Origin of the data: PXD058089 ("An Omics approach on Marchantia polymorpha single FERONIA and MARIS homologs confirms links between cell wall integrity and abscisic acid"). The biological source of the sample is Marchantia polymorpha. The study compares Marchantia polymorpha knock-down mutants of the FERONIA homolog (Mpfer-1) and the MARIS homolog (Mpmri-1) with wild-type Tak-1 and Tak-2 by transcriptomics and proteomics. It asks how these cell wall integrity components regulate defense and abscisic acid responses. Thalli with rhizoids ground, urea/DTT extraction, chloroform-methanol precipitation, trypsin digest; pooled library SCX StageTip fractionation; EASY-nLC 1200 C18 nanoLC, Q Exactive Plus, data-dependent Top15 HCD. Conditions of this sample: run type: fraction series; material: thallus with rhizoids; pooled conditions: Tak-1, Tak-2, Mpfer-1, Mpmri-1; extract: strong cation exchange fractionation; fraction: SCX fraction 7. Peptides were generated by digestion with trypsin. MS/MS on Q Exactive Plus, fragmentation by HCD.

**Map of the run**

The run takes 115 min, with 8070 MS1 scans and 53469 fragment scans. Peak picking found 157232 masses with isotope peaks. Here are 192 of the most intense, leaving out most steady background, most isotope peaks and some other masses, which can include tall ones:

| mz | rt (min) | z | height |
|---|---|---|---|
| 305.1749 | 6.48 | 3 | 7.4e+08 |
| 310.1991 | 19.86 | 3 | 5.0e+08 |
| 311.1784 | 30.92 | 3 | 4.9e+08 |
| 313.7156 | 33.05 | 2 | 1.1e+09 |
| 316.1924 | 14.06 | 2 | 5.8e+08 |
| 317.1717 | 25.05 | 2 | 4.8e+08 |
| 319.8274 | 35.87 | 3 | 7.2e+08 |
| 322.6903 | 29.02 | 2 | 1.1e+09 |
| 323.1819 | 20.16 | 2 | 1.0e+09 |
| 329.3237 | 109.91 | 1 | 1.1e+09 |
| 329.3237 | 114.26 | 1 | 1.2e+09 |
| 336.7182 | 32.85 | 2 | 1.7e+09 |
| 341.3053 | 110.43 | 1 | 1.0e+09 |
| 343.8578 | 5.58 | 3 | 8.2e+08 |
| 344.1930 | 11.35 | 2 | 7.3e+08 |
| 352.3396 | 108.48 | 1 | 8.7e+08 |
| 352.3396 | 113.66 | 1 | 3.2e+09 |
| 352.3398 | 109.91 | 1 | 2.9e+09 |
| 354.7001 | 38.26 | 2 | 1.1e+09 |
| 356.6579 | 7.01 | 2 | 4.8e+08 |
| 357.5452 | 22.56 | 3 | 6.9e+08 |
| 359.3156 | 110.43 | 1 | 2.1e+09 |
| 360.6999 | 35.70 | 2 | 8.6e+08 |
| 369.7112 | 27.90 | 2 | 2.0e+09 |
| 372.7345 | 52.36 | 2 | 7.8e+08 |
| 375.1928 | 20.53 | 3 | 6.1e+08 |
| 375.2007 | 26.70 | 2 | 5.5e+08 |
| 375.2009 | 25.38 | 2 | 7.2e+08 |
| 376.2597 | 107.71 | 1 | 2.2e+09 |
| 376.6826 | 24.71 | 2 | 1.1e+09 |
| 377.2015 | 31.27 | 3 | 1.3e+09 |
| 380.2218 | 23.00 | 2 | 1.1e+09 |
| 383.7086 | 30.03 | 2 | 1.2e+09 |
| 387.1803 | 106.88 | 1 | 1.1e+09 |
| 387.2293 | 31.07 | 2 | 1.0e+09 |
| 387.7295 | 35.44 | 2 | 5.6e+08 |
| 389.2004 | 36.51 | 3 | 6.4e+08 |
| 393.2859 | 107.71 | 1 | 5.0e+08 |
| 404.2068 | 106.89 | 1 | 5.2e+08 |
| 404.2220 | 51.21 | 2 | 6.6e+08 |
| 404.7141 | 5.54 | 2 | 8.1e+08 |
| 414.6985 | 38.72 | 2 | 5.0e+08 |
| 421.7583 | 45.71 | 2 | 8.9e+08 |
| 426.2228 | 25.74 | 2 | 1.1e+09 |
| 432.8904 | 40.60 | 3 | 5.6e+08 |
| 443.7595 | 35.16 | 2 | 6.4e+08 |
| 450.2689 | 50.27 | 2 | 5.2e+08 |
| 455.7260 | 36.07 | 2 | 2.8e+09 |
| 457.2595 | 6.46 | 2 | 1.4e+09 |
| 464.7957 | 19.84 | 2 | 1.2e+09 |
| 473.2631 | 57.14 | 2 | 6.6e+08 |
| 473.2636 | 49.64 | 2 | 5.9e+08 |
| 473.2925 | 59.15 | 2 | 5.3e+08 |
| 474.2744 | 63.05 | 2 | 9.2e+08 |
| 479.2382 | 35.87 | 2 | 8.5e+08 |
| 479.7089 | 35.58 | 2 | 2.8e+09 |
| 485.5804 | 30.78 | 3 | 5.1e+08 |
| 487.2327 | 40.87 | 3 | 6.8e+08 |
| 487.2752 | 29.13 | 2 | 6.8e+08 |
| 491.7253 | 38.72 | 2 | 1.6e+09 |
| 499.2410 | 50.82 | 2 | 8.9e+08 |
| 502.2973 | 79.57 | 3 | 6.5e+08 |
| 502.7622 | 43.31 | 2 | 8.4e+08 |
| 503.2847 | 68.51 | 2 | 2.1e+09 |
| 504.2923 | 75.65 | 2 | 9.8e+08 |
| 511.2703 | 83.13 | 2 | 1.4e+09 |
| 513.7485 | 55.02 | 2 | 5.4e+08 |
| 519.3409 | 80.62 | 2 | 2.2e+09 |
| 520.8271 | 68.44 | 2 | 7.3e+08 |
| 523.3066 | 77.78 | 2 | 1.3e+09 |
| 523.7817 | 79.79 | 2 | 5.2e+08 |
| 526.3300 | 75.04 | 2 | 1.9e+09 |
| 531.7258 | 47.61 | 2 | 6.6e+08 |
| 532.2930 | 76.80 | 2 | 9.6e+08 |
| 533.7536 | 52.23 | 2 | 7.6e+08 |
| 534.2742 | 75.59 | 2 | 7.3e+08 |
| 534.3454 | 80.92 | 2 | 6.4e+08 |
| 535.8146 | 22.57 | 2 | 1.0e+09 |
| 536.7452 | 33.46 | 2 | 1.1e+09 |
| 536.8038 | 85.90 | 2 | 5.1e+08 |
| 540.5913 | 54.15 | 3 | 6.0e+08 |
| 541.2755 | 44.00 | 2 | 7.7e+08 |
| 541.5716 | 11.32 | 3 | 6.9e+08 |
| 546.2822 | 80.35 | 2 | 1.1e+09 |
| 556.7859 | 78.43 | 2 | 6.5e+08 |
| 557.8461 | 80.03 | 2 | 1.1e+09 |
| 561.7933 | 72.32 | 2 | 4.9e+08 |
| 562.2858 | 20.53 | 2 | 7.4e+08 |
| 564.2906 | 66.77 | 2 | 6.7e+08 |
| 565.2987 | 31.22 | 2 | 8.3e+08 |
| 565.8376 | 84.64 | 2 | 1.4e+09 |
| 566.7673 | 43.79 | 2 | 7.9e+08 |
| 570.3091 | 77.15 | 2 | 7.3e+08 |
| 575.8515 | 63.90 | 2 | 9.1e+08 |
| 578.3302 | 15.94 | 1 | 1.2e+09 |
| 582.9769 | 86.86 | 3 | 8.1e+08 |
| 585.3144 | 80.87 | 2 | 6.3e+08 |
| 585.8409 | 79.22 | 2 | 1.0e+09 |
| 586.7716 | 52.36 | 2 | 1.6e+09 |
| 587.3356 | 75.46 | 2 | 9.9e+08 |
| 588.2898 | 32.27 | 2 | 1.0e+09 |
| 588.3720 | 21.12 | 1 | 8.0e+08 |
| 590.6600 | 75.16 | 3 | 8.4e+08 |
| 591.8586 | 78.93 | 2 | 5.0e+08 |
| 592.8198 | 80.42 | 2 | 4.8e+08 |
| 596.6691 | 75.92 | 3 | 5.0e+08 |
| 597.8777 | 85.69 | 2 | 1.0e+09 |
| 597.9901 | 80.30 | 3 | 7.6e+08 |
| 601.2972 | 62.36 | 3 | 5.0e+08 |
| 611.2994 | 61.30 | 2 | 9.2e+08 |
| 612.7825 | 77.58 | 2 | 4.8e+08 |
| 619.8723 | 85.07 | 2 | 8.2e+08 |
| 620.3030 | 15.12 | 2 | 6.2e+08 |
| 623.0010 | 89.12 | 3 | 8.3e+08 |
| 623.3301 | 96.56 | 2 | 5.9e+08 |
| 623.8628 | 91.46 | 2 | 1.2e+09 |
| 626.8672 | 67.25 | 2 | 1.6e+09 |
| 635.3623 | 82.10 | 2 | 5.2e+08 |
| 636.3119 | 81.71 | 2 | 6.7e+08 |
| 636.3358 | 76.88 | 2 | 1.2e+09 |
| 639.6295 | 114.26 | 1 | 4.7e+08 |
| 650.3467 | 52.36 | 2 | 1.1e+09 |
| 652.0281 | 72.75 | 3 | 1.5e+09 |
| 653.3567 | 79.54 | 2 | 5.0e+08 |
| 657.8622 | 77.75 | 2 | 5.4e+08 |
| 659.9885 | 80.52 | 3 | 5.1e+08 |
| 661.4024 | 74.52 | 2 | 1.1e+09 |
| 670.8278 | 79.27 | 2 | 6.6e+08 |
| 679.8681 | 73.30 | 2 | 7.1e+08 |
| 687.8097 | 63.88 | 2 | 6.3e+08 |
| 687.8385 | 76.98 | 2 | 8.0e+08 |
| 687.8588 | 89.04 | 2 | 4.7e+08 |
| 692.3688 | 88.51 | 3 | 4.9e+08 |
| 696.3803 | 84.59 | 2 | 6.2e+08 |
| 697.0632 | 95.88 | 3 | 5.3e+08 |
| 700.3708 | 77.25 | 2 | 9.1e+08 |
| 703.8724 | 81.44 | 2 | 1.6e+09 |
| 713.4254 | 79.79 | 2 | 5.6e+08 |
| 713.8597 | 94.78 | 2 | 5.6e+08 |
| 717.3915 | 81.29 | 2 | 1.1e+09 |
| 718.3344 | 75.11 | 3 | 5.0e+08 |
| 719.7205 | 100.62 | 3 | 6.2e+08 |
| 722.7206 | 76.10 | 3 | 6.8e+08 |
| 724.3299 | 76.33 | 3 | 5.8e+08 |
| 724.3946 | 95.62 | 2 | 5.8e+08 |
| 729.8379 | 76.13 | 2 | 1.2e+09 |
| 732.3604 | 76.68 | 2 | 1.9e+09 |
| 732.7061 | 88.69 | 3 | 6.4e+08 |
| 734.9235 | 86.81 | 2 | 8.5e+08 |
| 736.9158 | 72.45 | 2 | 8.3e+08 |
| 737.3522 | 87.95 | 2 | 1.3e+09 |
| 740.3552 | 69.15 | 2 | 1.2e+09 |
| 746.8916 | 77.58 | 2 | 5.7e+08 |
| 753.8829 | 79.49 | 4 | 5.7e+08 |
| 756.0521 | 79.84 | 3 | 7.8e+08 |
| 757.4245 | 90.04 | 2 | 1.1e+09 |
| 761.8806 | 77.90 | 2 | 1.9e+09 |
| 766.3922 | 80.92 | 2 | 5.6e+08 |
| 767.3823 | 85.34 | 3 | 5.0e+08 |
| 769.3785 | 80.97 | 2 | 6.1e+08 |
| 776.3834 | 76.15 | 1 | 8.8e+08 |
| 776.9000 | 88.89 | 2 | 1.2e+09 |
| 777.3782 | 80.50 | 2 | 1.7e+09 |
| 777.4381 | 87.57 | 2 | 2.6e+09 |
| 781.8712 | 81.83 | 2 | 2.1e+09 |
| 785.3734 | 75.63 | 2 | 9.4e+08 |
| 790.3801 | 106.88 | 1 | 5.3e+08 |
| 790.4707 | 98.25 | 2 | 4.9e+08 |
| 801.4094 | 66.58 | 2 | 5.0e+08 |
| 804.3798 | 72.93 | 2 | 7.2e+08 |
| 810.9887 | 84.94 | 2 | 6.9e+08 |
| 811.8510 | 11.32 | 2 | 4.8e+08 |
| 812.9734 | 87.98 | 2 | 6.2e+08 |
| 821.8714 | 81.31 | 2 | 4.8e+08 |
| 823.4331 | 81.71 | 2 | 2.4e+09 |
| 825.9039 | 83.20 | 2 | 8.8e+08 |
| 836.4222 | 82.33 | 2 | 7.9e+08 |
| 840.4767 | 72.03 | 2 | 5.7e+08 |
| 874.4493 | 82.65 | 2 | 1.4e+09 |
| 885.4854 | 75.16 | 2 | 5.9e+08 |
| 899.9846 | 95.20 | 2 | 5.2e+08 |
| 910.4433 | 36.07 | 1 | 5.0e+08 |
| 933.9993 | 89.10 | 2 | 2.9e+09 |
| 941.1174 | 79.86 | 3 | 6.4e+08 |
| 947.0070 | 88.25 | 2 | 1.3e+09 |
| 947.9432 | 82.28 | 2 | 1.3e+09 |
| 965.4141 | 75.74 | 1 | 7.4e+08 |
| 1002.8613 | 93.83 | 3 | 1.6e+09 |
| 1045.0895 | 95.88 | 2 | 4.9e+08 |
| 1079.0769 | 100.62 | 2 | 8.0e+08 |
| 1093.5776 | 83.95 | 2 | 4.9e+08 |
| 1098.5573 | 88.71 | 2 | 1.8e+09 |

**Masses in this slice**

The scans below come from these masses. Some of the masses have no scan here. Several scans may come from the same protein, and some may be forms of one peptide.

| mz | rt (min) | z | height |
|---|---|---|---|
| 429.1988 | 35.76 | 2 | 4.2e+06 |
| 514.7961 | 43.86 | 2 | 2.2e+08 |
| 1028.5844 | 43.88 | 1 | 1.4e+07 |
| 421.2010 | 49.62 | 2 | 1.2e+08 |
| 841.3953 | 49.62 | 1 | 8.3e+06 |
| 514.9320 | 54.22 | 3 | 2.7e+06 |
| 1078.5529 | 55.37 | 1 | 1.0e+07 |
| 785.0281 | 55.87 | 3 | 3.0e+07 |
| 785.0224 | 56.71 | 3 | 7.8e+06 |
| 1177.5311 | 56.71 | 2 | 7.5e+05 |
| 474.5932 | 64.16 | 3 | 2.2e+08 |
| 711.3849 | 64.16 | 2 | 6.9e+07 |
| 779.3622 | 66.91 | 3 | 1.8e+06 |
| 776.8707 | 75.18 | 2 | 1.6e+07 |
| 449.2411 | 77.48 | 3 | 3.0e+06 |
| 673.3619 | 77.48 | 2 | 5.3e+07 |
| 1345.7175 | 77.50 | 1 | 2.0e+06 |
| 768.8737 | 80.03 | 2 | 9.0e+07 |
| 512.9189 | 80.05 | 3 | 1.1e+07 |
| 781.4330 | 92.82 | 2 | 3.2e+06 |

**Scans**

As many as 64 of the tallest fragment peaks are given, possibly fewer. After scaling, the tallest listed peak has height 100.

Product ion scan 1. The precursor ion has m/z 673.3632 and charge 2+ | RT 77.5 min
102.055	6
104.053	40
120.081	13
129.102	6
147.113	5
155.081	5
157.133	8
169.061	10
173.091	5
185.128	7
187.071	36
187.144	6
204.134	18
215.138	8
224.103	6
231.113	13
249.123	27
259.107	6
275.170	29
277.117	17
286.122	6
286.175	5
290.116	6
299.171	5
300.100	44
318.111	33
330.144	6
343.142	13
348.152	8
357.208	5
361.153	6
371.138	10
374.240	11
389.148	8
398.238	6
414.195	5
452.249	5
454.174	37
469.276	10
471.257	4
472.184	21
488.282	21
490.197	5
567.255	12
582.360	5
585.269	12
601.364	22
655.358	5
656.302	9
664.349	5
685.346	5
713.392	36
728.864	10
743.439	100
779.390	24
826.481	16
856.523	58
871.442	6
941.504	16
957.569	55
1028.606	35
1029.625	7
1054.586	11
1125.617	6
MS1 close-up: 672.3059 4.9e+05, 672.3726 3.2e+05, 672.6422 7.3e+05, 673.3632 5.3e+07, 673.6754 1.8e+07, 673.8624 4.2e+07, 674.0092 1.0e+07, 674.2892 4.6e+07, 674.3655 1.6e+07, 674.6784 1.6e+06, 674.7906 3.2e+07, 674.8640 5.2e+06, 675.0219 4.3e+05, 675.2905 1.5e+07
What each peak is: a_1 at 102.055; Imm-M at 104.053; y_1-H2O at 129.102; y_1 at 147.113; internal AT-H2O at 155.081; internal LA-CO at 157.133; b_2-H2O at 169.061; internal AT at 173.091; internal LA at 185.128; b_2 at 187.071; internal TL-CO at 187.144; y_2 at 204.134; internal TL at 215.138; y_3 at 275.170; internal ATL at 286.175; a_3 at 290.116; internal ALN at 299.171; b_3-H2O at 300.100; b_3 at 318.111; a_4 at 361.153; b_4-H2O at 371.138; y_4 at 374.240; b_4 at 389.148; internal ALNV at 398.238; y_5-NH3 at 471.257; b_5-H2O at 472.184; y_5 at 488.282; b_5 at 490.197; b_6-H2O at 585.269; y_6 at 601.364; b_7-H2O at 656.302; prec-H2O++ at 664.349; y_8 at 743.439; y_9 at 856.523; y_10 at 957.569; y_11 at 1028.606
Rank 1: EGMATLAALNVAGK [0.99]
Source protein: glycerate dehydrogenase (AXG93_3384s1960, A0A176WGK2)

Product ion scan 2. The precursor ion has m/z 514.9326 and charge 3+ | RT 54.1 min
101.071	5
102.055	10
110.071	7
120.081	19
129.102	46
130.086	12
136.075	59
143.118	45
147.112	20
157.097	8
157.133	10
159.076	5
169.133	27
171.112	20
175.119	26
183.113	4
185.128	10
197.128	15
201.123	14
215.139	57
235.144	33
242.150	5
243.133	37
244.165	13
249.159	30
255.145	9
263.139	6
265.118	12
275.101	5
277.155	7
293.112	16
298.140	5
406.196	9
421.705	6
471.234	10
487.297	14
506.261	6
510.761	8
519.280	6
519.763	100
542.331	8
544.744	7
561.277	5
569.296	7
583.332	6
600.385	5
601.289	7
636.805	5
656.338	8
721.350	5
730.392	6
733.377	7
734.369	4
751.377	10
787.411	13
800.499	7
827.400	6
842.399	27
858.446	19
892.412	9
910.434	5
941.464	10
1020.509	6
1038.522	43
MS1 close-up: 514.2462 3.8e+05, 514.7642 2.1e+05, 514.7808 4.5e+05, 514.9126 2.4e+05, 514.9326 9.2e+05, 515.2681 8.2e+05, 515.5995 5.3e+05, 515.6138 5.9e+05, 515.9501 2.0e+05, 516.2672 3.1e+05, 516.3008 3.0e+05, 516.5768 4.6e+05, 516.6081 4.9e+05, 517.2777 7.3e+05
What each peak is: Imm-E at 102.055; Imm-H at 110.071; y_1-H2O at 129.102; y_1-NH3 at 130.086; Imm-Y at 136.075; y_1 at 147.112; internal VG at 157.097; internal VP-CO at 169.133; internal SL-H2O at 183.113; internal VP at 197.128; internal SL at 201.123; a_2 at 215.139; internal YV-CO at 235.144; b_2 at 243.133; internal YV at 263.139; internal EY-CO at 265.118; internal EY-H2O at 275.101; internal EY at 293.112; b_3 at 406.196; y_8++ at 421.705; y_9++ at 471.234; y_10-H2O++ at 510.761; y_5 at 519.280; y_10++ at 519.763; y_11++ at 569.296; y_6 at 656.338; y_8 at 842.399; y_9 at 941.464; y_10-H2O at 1020.509; y_10 at 1038.522
Rank 1: IEYVPVGEHGSLDK [0.99]
Source protein: Bet v I/Major latex protein domain-containing protein (AXG93_1774s1350, A0A176W3I3)
Apparently also in the isolation window: GIAGGMGAGLPK (2+), giving b_2 at 171.112; b_3 at 242.150; y_2 at 244.165; y_6 at 542.331; y_8 at 730.392; y_9 at 787.411; y_10 at 858.446

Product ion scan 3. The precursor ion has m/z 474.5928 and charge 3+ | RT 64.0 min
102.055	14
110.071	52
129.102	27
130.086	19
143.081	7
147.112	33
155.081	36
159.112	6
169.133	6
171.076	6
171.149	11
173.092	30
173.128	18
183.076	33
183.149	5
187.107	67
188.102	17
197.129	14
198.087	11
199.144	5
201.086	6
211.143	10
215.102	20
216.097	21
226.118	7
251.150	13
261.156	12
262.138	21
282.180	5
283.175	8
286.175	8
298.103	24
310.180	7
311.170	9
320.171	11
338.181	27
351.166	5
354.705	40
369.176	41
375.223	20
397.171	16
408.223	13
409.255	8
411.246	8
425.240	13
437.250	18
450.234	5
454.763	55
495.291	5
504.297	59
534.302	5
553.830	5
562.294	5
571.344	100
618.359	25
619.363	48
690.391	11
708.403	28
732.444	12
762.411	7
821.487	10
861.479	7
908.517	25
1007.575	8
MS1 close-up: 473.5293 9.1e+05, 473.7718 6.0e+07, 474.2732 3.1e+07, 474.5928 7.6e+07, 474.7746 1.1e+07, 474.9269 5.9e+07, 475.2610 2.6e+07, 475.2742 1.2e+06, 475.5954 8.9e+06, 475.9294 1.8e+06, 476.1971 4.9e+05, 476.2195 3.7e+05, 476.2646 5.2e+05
What each peak is: a_1 at 102.055; Imm-H at 110.071; y_1-H2O at 129.102; y_1-NH3 at 130.086; y_1 at 147.112; internal VS-CO at 159.112; internal PV-CO at 169.133; internal VV-CO at 171.149; a_2 at 173.092; b_2-H2O at 183.076; internal VS at 187.107; internal PV at 197.129; internal VV at 199.144; b_2 at 201.086; internal DV at 215.102; internal LH at 251.150; y_2 at 262.138; y_5++ at 286.175; b_3-H2O at 298.103; internal SLH-H2O at 320.171; internal SLH at 338.181; y_6++ at 354.705; y_3 at 375.223; b_4-H2O at 397.171; y_7++ at 411.246; internal PVLD at 425.240; internal VSLH at 437.250; y_8++ at 454.763; y_9-H2O++ at 495.291; y_9++ at 504.297; y_10++ at 553.830; y_5 at 571.344; y_6-H2O at 690.391; y_6 at 708.403; y_7 at 821.487; y_8 at 908.517
Rank 1: EADVVSLHPVLDK [0.99]
Source protein: glycerate dehydrogenase (AXG93_3384s1960, A0A176WGK2)

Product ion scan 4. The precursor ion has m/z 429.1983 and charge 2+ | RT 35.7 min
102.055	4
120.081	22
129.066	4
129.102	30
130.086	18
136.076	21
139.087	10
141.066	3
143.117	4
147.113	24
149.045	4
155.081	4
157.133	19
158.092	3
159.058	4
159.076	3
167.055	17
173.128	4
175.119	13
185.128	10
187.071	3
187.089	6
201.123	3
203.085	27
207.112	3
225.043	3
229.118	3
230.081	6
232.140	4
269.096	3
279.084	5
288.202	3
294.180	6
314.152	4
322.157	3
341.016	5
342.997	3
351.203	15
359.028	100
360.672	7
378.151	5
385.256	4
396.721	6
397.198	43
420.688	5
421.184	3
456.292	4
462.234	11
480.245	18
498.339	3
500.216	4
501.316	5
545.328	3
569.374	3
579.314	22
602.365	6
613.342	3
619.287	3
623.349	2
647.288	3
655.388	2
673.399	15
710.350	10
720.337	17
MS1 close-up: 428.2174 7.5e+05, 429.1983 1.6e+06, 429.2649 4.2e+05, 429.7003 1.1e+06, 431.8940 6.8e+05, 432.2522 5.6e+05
What each peak is: Imm-E at 102.055; Imm-F at 120.081; y_1-H2O at 129.102; y_1-NH3 at 130.086; y_1 at 147.113; b_2 at 279.084; y_2 at 294.180; b_3-CH4SO at 314.152; y_3 at 351.203; b_3 at 378.151; prec-CH4SO++ at 397.198; prec-NH3++ at 420.688; y_4-H2O at 462.234; y_4 at 480.245; b_5-CH4SO at 500.216; y_5 at 579.314; b_6-CH4SO at 647.288; y_6 at 710.350
Rank 1: M[+15.9949]MVEGFK [0.95]
Source protein: glycerate dehydrogenase (AXG93_3384s1960, A0A176WGK2)

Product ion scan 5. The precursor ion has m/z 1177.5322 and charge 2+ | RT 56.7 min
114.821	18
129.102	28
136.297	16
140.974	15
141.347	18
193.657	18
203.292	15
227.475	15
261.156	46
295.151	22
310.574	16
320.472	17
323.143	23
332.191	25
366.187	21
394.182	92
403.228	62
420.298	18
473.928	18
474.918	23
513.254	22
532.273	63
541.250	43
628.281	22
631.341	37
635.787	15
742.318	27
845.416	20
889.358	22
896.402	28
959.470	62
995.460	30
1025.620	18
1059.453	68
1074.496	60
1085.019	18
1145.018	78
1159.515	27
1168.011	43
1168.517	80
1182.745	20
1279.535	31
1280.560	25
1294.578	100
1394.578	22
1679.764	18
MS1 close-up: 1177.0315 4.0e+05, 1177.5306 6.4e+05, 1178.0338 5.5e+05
What each peak is: y_1-H2O at 129.102; y_2 at 261.156; a_4 at 295.151; b_4 at 323.143; y_3 at 332.191; a_5 at 366.187; b_5 at 394.182; y_4 at 403.228; a_6 at 513.254; y_5 at 532.273; b_6 at 541.250; b_7 at 628.281; y_6 at 631.341; b_8 at 742.318; y_8 at 845.416; b_9 at 889.358; b_10-CH4SO at 896.402; y_9 at 959.470; b_11-CH4SO at 995.460; b_11 at 1059.453; y_10 at 1074.496; prec-CH4SO++ at 1145.018; prec-H2O++ at 1168.011; prec-NH3++ at 1168.517; b_13 at 1279.535; y_12 at 1294.578; b_14 at 1394.578
Rank 1: AGGHAFSNM[+15.9949]AVGYN[+0.9840]NVDVEAANK at M+1 [0.90]
Source protein: glycerate dehydrogenase (AXG93_3384s1960, A0A176WGK2)

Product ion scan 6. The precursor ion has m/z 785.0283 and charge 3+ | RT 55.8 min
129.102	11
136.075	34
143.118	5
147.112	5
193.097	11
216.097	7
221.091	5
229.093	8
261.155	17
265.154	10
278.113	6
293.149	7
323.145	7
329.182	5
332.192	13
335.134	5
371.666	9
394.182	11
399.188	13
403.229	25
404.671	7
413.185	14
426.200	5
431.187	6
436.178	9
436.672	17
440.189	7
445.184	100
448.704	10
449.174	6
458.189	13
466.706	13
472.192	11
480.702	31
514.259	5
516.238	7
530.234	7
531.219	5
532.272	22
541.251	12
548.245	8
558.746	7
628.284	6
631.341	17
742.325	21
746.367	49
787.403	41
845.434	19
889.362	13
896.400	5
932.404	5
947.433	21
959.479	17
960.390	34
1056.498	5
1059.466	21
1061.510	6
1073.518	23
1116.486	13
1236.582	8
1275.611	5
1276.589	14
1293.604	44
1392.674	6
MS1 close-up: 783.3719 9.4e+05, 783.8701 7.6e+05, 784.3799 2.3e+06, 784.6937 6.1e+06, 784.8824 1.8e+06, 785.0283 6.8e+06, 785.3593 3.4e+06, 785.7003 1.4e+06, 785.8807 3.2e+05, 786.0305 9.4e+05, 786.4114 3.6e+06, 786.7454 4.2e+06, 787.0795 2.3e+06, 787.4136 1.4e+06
What each peak is: y_1-H2O at 129.102; Imm-Y at 136.075; y_1 at 147.112; internal GY-CO at 193.097; internal GY at 221.091; internal NN at 229.093; y_2 at 261.155; internal YN at 278.113; b_4 at 323.145; y_3 at 332.192; internal GYN at 335.134; b_8++ at 371.666; b_5 at 394.182; y_4 at 403.229; b_9-H2O++ at 436.178; b_9-NH3++ at 436.672; b_9++ at 445.184; internal GYNN at 449.174; b_10-NH3++ at 472.192; b_10++ at 480.702; y_5-H2O at 514.259; b_11++ at 530.234; y_5 at 532.272; b_6 at 541.251; b_12++ at 558.746; b_7 at 628.284; y_6 at 631.341; b_8 at 742.325; y_7 at 746.367; y_8 at 845.434; b_9 at 889.362; b_10-CH4SO at 896.400; a_10 at 932.404; y_9 at 959.479; b_10 at 960.390; y_10-NH3 at 1056.498; b_11 at 1059.466; y_10 at 1073.518; b_12 at 1116.486; y_11 at 1236.582; y_12-NH3 at 1276.589; y_12 at 1293.604; y_13 at 1392.674
Rank 1: AGGHAFSNM[+15.9949]AVGYNNVDVEAANK at M+1 [0.99]
Source protein: glycerate dehydrogenase (AXG93_3384s1960, A0A176WGK2)

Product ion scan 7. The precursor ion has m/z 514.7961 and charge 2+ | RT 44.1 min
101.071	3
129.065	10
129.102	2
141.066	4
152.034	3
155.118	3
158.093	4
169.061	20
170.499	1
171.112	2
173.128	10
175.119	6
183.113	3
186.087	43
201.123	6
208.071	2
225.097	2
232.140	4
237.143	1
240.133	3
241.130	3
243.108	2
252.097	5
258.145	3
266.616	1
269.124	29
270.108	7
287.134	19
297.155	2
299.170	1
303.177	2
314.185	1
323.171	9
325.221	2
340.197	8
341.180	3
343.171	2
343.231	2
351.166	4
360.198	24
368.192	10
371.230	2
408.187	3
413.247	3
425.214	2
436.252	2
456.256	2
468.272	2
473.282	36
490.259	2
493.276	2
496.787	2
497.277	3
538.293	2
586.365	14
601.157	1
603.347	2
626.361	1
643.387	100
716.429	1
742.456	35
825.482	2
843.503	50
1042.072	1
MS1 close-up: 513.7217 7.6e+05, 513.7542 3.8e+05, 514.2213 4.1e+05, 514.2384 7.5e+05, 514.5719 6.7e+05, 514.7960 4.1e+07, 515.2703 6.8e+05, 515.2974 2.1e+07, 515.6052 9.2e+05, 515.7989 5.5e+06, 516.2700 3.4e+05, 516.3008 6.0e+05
What each peak is: Imm-Q at 101.071; internal GA at 129.065; a_2 at 158.093; b_2-NH3 at 169.061; internal GI at 171.112; internal TV-CO at 173.128; y_1 at 175.119; internal TV-H2O at 183.113; b_2 at 186.087; internal TV at 201.123; y_2 at 232.140; y_5++ at 237.143; internal TVG-H2O at 240.133; internal TVG at 258.145; b_3-H2O at 269.124; b_3-NH3 at 270.108; b_3 at 287.134; internal IGAG at 299.170; y_3 at 303.177; y_4-NH3 at 343.171; y_4 at 360.198; b_4-H2O at 368.192; internal TVGI at 371.230; y_9-H2O++ at 413.247; b_5-H2O at 425.214; y_5-NH3 at 456.256; y_5 at 473.282; b_6-H2O at 538.293; y_6 at 586.365; y_7-NH3 at 626.361; y_7 at 643.387; y_8 at 742.456; y_9 at 843.503
Rank 1: GQTVGIIGAGR [0.99]
Source protein: glycerate dehydrogenase (AXG93_3384s1960, A0A176WGK2)

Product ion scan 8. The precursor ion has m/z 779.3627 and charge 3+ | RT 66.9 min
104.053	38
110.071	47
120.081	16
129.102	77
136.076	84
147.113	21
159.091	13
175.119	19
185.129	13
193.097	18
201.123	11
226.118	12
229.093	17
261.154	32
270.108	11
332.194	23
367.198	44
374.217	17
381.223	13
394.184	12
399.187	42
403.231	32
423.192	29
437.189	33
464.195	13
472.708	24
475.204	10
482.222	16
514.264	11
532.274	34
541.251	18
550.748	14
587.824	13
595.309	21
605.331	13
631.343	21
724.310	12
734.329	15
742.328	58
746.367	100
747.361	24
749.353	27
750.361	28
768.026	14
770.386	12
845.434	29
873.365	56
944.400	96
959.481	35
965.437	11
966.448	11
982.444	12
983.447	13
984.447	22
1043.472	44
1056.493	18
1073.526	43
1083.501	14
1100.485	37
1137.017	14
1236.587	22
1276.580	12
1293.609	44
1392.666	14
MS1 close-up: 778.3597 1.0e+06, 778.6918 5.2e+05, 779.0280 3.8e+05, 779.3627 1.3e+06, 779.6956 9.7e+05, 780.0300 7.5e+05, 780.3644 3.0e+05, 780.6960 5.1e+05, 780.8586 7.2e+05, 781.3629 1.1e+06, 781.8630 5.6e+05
What each peak is: Imm-M at 104.053; Imm-H at 110.071; Imm-F at 120.081; y_1-H2O at 129.102; Imm-Y at 136.076; y_1 at 147.113; internal NN at 229.093; y_2 at 261.154; y_3 at 332.194; b_5 at 394.184; y_4 at 403.231; b_9++ at 437.189; b_10-NH3++ at 464.195; b_10++ at 472.708; y_5-H2O at 514.264; y_5 at 532.274; b_6 at 541.251; b_12++ at 550.748; y_6 at 631.343; b_8-H2O at 724.310; b_8 at 742.328; y_7 at 746.367; y_8 at 845.434; b_9 at 873.365; b_10 at 944.400; y_9 at 959.481; b_11 at 1043.472; y_10-NH3 at 1056.493; y_10 at 1073.526; b_12 at 1100.485; y_11 at 1236.587; y_12-NH3 at 1276.580; y_12 at 1293.609; y_13 at 1392.666
Rank 1: AGGHAFSNMAVGYNNVDVEAANK [0.99]
Source protein: glycerate dehydrogenase (AXG93_3384s1960, A0A176WGK2)

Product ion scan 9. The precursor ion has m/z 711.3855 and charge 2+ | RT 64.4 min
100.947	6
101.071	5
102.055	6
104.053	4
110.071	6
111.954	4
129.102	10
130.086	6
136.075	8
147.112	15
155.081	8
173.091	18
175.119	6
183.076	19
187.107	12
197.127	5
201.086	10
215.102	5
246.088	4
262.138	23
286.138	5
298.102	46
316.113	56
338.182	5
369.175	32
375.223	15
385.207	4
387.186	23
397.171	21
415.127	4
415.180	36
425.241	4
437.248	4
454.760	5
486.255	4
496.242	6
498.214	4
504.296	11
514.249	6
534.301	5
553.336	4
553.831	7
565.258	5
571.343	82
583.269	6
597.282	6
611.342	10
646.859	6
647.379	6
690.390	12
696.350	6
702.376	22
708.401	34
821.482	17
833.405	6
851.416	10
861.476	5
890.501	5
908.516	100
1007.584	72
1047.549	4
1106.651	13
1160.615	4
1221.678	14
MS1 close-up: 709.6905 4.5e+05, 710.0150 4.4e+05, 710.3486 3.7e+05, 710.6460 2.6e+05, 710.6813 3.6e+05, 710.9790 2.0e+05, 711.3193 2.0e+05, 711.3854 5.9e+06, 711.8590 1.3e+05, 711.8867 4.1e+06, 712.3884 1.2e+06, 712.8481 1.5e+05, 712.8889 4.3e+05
Same neutral mass as scan 3, in a different charge state and at about the same time. The peaks in common include scan 3's y_3, y_5, y_6, y_7, y_8, y_8++, y_9++ and y_10++.
What each peak is: a_1 at 102.055; Imm-H at 110.071; y_1-H2O at 129.102; y_1-NH3 at 130.086; y_1 at 147.112; a_2 at 173.091; b_2-H2O at 183.076; internal VS at 187.107; internal PV at 197.127; b_2 at 201.086; internal DV at 215.102; y_2 at 262.138; internal ADV at 286.138; b_3-H2O at 298.102; b_3 at 316.113; internal SLH at 338.182; y_3 at 375.223; internal ADVV at 385.207; a_4 at 387.186; b_4-H2O at 397.171; b_4 at 415.180; internal PVLD at 425.241; internal VSLH at 437.248; y_8++ at 454.760; a_5 at 486.255; b_5-H2O at 496.242; y_9++ at 504.296; b_5 at 514.249; y_5-H2O at 553.336; y_10++ at 553.831; y_5 at 571.343; b_6-H2O at 583.269; y_11++ at 611.342; y_12++ at 646.859; y_6-H2O at 690.390; b_7-H2O at 696.350; prec-H2O++ at 702.376; y_6 at 708.401; y_7 at 821.482; b_8-H2O at 833.405; b_8 at 851.416; y_8-H2O at 890.501; y_8 at 908.516; y_9 at 1007.584; b_10 at 1047.549; y_10 at 1106.651; b_11 at 1160.615; y_11 at 1221.678
Rank 1: EADVVSLHPVLDK [0.99]
Source protein: glycerate dehydrogenase (AXG93_3384s1960, A0A176WGK2)

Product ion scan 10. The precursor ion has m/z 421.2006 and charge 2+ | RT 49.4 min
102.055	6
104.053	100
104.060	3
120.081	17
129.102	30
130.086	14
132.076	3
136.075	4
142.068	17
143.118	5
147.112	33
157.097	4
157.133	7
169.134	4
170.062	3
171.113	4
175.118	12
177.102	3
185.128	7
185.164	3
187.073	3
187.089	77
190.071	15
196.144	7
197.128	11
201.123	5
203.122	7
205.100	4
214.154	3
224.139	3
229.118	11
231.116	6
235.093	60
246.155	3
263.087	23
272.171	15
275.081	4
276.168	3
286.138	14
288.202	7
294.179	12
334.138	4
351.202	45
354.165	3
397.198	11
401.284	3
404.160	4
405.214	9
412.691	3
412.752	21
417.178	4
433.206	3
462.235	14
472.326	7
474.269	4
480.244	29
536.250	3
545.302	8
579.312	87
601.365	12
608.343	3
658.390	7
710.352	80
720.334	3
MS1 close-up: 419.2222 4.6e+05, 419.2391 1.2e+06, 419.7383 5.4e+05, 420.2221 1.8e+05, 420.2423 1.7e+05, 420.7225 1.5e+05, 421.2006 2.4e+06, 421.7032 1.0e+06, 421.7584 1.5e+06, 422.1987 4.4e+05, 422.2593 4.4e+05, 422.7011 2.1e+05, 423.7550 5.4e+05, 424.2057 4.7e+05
Compared with scan 4, this peptide measures about 16.00 Da lighter. The peaks in common include scan 4's y_1, y_2, y_3, y_4, y_5 and y_6. Moved by the same mass: scan 4's b_2 to 263.087.
What each peak is: Imm-E at 102.055; Imm-M at 104.053; Imm-F at 120.081; y_1-H2O at 129.102; y_1-NH3 at 130.086; y_1 at 147.112; internal VE-CO at 201.123; internal MV-CO at 203.122; internal VE at 229.118; internal MV at 231.116; a_2 at 235.093; b_2 at 263.087; y_2-H2O at 276.168; internal VEG at 286.138; y_2 at 294.179; internal EGF at 334.138; y_3 at 351.202; internal MVEG at 417.178; internal VEGF at 433.206; y_4-H2O at 462.235; y_4 at 480.244; y_5 at 579.312; y_6 at 710.352
Rank 1: MMVEGFK [0.99]
Source protein: glycerate dehydrogenase (AXG93_3384s1960, A0A176WGK2)

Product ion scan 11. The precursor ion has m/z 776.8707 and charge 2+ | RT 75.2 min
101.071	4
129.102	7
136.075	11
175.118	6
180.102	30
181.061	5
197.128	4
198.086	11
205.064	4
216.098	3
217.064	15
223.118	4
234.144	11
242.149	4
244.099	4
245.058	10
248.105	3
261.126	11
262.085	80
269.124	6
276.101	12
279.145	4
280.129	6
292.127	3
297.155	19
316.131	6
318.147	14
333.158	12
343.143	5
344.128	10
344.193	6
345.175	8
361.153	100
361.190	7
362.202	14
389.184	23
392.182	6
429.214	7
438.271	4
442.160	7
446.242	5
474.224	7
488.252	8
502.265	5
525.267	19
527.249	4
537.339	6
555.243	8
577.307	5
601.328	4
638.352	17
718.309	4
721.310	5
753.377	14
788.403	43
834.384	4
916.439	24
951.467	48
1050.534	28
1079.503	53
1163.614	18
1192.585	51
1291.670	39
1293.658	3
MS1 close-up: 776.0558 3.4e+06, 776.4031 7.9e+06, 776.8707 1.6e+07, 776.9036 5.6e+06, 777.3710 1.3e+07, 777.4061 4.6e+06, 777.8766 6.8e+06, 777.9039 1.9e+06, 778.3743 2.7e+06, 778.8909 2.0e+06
What each peak is: Imm-Q at 101.071; y_1-H2O at 129.102; Imm-Y at 136.075; b_2-CH4SO at 198.086; internal QS at 216.098; y_2 at 234.144; b_2-NH3 at 245.058; b_2 at 262.085; internal YQ at 292.127; b_3-CH4SO at 297.155; a_3 at 333.158; b_3-H2O at 343.143; b_3-NH3 at 344.128; y_3-H2O at 344.193; y_3-NH3 at 345.175; b_3 at 361.153; y_3 at 362.202; internal YDL at 392.182; internal YYD at 442.160; y_4 at 525.267; internal IYYD at 555.243; y_5 at 638.352; y_6 at 753.377; y_7 at 916.439; y_8 at 1079.503; y_9 at 1192.585
Rank 1: M[+15.9949]NVIYYDLYQSK [0.99]
Source protein: glycerate dehydrogenase (AXG93_3384s1960, A0A176WGK2)

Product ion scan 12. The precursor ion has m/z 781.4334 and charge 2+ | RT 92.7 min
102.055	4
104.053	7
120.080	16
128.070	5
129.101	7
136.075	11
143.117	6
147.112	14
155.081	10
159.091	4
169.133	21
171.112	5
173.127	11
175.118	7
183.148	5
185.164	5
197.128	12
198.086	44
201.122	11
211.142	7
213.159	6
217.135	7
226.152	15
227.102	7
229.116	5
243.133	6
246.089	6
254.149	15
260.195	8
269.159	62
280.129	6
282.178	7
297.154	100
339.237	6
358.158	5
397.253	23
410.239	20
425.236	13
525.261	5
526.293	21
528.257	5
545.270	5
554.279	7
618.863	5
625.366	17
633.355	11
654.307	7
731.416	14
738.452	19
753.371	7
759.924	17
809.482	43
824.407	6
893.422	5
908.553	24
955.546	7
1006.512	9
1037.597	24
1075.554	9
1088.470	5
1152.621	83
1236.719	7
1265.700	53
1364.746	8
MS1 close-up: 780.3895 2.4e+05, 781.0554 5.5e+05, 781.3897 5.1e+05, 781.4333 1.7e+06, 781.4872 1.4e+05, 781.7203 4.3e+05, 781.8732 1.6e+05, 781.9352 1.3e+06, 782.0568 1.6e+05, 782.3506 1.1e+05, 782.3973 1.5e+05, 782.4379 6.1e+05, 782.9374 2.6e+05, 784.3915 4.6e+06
What each peak is: Imm-E at 102.055; y_1-H2O at 129.101; internal VA-CO at 143.117; y_1 at 147.112; internal PV-CO at 169.133; internal VA at 171.112; internal VI-CO at 185.164; internal PV at 197.128; b_2 at 198.086; internal ID-CO at 201.122; internal VI at 213.159; internal ID at 229.116; y_2 at 260.195; a_3 at 269.159; b_3 at 297.154; internal IDE at 358.158; y_3 at 397.253; b_4 at 410.239; internal PVID at 425.236; b_5 at 525.261; y_4 at 526.293; internal PVIDE at 554.279; y_5 at 625.366; y_11++ at 633.355; b_6 at 654.307; y_13++ at 731.416; y_6 at 738.452; b_7 at 753.371; y_7 at 809.482; b_8 at 824.407; y_8 at 908.553; y_9 at 1037.597; y_10 at 1152.621; y_11 at 1265.700
Rank 1: [+43.0058]-GPVIDEVALVEHLK [0.85]
Source protein: glycerate dehydrogenase (AXG93_3384s1960, A0A176WGK2)

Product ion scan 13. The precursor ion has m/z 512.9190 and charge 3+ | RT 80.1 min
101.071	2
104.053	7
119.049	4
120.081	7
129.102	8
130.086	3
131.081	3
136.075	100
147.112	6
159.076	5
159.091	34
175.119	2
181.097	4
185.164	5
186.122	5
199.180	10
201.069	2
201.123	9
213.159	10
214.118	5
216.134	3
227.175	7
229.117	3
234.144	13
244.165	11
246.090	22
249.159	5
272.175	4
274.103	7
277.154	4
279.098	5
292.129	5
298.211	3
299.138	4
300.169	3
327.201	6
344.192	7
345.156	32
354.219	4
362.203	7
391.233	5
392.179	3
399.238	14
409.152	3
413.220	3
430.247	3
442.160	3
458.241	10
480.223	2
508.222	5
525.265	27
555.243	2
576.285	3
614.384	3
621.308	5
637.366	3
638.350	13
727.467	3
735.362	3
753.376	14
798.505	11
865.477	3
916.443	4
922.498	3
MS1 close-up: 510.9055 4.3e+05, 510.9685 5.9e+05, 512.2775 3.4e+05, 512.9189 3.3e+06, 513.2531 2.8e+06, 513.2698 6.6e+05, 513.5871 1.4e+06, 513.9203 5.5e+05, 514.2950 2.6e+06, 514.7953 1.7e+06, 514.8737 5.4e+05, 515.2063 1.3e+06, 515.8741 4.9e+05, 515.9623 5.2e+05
Relative to scan 11, the neutral mass is about 15.99 Da lighter. Recurring here: that scan's y_2, y_3, y_4, y_5, y_6 and y_7. Moved by the same mass: scan 11's b_2 to 246.090, b_3 to 345.156.
What each peak is: Imm-Q at 101.071; Imm-M at 104.053; y_1-H2O at 129.102; y_1-NH3 at 130.086; Imm-Y at 136.075; y_1 at 147.112; internal VI-CO at 185.164; internal NV-CO at 186.122; internal DL-CO at 201.123; internal VI at 213.159; internal NV at 214.118; y_2-H2O at 216.134; internal DL at 229.117; y_2 at 234.144; b_2 at 246.090; internal IY-CO at 249.159; internal IY at 277.154; internal YD at 279.098; internal YQ at 292.129; internal NVI at 327.201; y_3-H2O at 344.192; b_3 at 345.156; y_3 at 362.203; internal YDL at 392.179; a_4 at 430.247; internal YYD at 442.160; b_4 at 458.241; y_4 at 525.265; internal IYYD at 555.243; b_5 at 621.308; y_5 at 638.350; y_6-H2O at 735.362; y_6 at 753.376; y_7 at 916.443
Rank 1: MNVIYYDLYQSK [0.99]
Source protein: glycerate dehydrogenase (AXG93_3384s1960, A0A176WGK2)

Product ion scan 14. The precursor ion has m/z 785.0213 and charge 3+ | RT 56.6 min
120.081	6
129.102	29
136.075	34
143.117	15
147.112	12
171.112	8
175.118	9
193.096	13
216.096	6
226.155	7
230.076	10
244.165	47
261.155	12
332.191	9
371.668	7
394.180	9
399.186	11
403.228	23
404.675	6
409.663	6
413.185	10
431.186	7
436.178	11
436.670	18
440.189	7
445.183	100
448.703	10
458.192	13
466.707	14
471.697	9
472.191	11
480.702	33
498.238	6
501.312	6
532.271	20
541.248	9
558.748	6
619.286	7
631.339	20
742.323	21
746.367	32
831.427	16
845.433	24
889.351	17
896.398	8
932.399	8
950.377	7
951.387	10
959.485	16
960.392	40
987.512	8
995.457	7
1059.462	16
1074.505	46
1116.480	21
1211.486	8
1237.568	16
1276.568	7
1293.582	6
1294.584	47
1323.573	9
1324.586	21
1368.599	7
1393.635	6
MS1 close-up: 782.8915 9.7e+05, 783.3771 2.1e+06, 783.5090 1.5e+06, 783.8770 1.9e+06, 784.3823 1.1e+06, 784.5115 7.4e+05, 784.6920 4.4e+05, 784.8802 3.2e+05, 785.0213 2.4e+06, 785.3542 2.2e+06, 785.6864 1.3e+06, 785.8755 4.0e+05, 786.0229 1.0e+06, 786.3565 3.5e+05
Against scan 8, the neutral mass is about 16.98 Da heavier. Shared peaks include scan 8's y_2, y_3, y_4, y_5, y_6, y_7, y_8 and y_9.
What each peak is: Imm-F at 120.081; y_1-H2O at 129.102; Imm-Y at 136.075; internal AV-CO at 143.117; y_1 at 147.112; internal AV at 171.112; internal N[+0.9840]N at 230.076; y_2 at 261.155; y_3 at 332.191; b_8++ at 371.668; b_5 at 394.180; y_4 at 403.228; b_9-H2O++ at 436.178; b_9-NH3++ at 436.670; b_9++ at 445.183; b_10-H2O++ at 471.697; b_10-NH3++ at 472.191; b_10++ at 480.702; y_5 at 532.271; b_6 at 541.248; b_12++ at 558.748; y_11++ at 619.286; y_6 at 631.339; b_8 at 742.323; y_7 at 746.367; y_8 at 845.433; b_9 at 889.351; b_10-CH4SO at 896.398; a_10 at 932.399; y_9 at 959.485; b_10 at 960.392; b_11 at 1059.462; y_10 at 1074.505; b_12 at 1116.480; y_11 at 1237.568; y_12-H2O at 1276.568; y_12 at 1294.584
Rank 1: AGGHAFSNM[+15.9949]AVGYN[+0.9840]NVDVEAANK [0.90]; or AGGHAFSNM[+15.9949]AVGYNN[+0.9840]VDVEAANK [0.05]
Source protein: glycerate dehydrogenase (AXG93_3384s1960, A0A176WGK2)

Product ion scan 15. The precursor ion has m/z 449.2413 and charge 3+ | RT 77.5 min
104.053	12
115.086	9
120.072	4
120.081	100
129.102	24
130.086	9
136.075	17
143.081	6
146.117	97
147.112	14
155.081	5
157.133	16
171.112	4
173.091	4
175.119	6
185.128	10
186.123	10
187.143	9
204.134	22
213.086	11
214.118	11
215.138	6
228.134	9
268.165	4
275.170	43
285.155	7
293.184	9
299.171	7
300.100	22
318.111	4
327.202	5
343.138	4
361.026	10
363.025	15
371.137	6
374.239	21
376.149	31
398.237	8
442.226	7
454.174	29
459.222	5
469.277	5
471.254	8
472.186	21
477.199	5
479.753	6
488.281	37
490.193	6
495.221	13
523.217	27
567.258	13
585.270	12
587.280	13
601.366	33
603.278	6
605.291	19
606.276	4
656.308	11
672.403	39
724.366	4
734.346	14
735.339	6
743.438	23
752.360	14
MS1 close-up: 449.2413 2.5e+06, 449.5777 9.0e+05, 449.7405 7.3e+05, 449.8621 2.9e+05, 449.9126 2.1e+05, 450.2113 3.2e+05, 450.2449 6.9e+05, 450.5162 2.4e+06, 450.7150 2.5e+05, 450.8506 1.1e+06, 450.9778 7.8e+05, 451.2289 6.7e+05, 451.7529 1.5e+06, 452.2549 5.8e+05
Same neutral mass as scan 1, in a different charge state and at about the same time. Shared peaks include that scan's b_5, y_1, y_2, y_3, y_4, y_5, y_6 and y_8.
What each peak is: Imm-M at 104.053; y_1-H2O at 129.102; y_1-NH3 at 130.086; y_1 at 147.112; y_2-H2O at 186.123; y_2 at 204.134; internal VAG at 228.134; y_3 at 275.170; internal NVA at 285.155; internal ALN at 299.171; b_3-H2O at 300.100; b_3 at 318.111; internal LNV at 327.202; b_4-H2O at 371.137; y_4 at 374.239; internal ALNV at 398.237; y_5-NH3 at 471.254; b_5-H2O at 472.186; y_5 at 488.281; b_5 at 490.193; b_6-H2O at 585.270; y_6 at 601.366; b_6 at 603.278; b_7-H2O at 656.308; y_7 at 672.403; y_8 at 743.438
Rank 1: EGMATLAALNVAGK [0.99]
Source protein: glycerate dehydrogenase (AXG93_3384s1960, A0A176WGK2)

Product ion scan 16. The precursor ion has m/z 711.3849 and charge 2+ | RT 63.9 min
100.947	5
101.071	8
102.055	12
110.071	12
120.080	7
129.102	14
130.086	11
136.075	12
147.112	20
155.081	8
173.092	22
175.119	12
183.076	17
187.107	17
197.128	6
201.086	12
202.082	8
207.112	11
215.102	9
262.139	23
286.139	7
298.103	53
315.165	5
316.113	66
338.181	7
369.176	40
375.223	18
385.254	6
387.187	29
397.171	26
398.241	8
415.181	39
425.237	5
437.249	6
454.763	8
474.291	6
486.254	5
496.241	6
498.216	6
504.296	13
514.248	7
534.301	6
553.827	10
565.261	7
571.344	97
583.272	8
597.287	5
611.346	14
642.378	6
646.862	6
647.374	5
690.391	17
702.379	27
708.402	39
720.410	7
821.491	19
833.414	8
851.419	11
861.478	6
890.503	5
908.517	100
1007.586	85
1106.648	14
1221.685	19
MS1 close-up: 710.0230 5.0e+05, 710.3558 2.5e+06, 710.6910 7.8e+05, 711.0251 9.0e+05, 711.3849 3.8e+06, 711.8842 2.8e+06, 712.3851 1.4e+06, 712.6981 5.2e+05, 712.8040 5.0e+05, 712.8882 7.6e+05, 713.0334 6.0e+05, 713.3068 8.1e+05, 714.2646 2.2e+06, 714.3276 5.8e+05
Same precursor as scan 9. The peaks in common include scan 9's y_8++, y_9, y_9++, y_10, y_10++, y_11, y_11++ and y_12++.
What each peak is: a_1 at 102.055; Imm-H at 110.071; y_1-H2O at 129.102; y_1-NH3 at 130.086; y_1 at 147.112; a_2 at 173.092; b_2-H2O at 183.076; internal VS at 187.107; internal PV at 197.128; b_2 at 201.086; internal DV at 215.102; y_2 at 262.139; internal ADV at 286.139; b_3-H2O at 298.103; b_3 at 316.113; internal SLH at 338.181; y_3 at 375.223; a_4 at 387.187; b_4-H2O at 397.171; b_4 at 415.181; internal PVLD at 425.237; internal VSLH at 437.249; y_8++ at 454.763; y_4 at 474.291; a_5 at 486.254; b_5-H2O at 496.241; y_9++ at 504.296; b_5 at 514.248; y_10++ at 553.827; y_5 at 571.344; b_6-H2O at 583.272; y_11++ at 611.346; y_12++ at 646.862; y_6-H2O at 690.391; prec-H2O++ at 702.379; y_6 at 708.402; y_7 at 821.491; b_8-H2O at 833.414; b_8 at 851.419; y_8-H2O at 890.503; y_8 at 908.517; y_9 at 1007.586; y_10 at 1106.648; y_11 at 1221.685
Rank 1: EADVVSLHPVLDK [0.99]
Source protein: glycerate dehydrogenase (AXG93_3384s1960, A0A176WGK2)

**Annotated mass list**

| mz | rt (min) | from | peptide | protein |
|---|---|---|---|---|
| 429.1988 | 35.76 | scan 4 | M[+15.9949]MVEGFK | glycerate dehydrogenase (A0A176WGK2) |
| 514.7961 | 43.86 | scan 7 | GQTVGIIGAGR | glycerate dehydrogenase (A0A176WGK2) |
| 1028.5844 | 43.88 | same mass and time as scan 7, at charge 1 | GQTVGIIGAGR | glycerate dehydrogenase (A0A176WGK2) |
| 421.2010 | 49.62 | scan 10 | MMVEGFK | glycerate dehydrogenase (A0A176WGK2) |
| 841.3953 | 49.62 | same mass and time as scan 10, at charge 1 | MMVEGFK | glycerate dehydrogenase (A0A176WGK2) |
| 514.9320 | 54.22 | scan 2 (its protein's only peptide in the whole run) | IEYVPVGEHGSLDK | Bet v I/Major latex protein domain-containing protein (A0A176W3I3) (rests on one peptide) |
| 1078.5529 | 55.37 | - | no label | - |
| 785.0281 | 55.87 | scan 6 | AGGHAFSNM[+15.9949]AVGYNNVDVEAANK at M+1 | glycerate dehydrogenase (A0A176WGK2) |
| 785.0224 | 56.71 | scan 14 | AGGHAFSNM[+15.9949]AVGYN[+0.9840]NVDVEAANK (site uncertain) | glycerate dehydrogenase (A0A176WGK2) |
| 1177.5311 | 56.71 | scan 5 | AGGHAFSNM[+15.9949]AVGYN[+0.9840]NVDVEAANK at M+1 | glycerate dehydrogenase (A0A176WGK2) |
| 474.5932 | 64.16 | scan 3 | EADVVSLHPVLDK | glycerate dehydrogenase (A0A176WGK2) |
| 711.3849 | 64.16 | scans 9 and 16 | EADVVSLHPVLDK | glycerate dehydrogenase (A0A176WGK2) |
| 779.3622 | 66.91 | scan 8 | AGGHAFSNMAVGYNNVDVEAANK | glycerate dehydrogenase (A0A176WGK2) |
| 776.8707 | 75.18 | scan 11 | M[+15.9949]NVIYYDLYQSK | glycerate dehydrogenase (A0A176WGK2) |
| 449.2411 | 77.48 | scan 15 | EGMATLAALNVAGK | glycerate dehydrogenase (A0A176WGK2) |
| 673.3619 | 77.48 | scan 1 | EGMATLAALNVAGK | glycerate dehydrogenase (A0A176WGK2) |
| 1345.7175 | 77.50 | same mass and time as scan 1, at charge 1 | EGMATLAALNVAGK | glycerate dehydrogenase (A0A176WGK2) |
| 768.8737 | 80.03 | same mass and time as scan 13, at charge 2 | MNVIYYDLYQSK | glycerate dehydrogenase (A0A176WGK2) |
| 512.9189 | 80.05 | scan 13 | MNVIYYDLYQSK | glycerate dehydrogenase (A0A176WGK2) |
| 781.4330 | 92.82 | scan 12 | [+43.0058]-GPVIDEVALVEHLK | glycerate dehydrogenase (A0A176WGK2) |

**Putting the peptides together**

- Scans 1, 3, 4, 5, 6, 7, 8, 9, 10, 11, 12, 13, 14, 15 and 16: 7 peptides of glycerate dehydrogenase (AXG93_3384s1960, A0A176WGK2). These scans cover residues 84-106, 219-229, 237-255, 290-302, 328-341 and 403-416 of its 463 residues.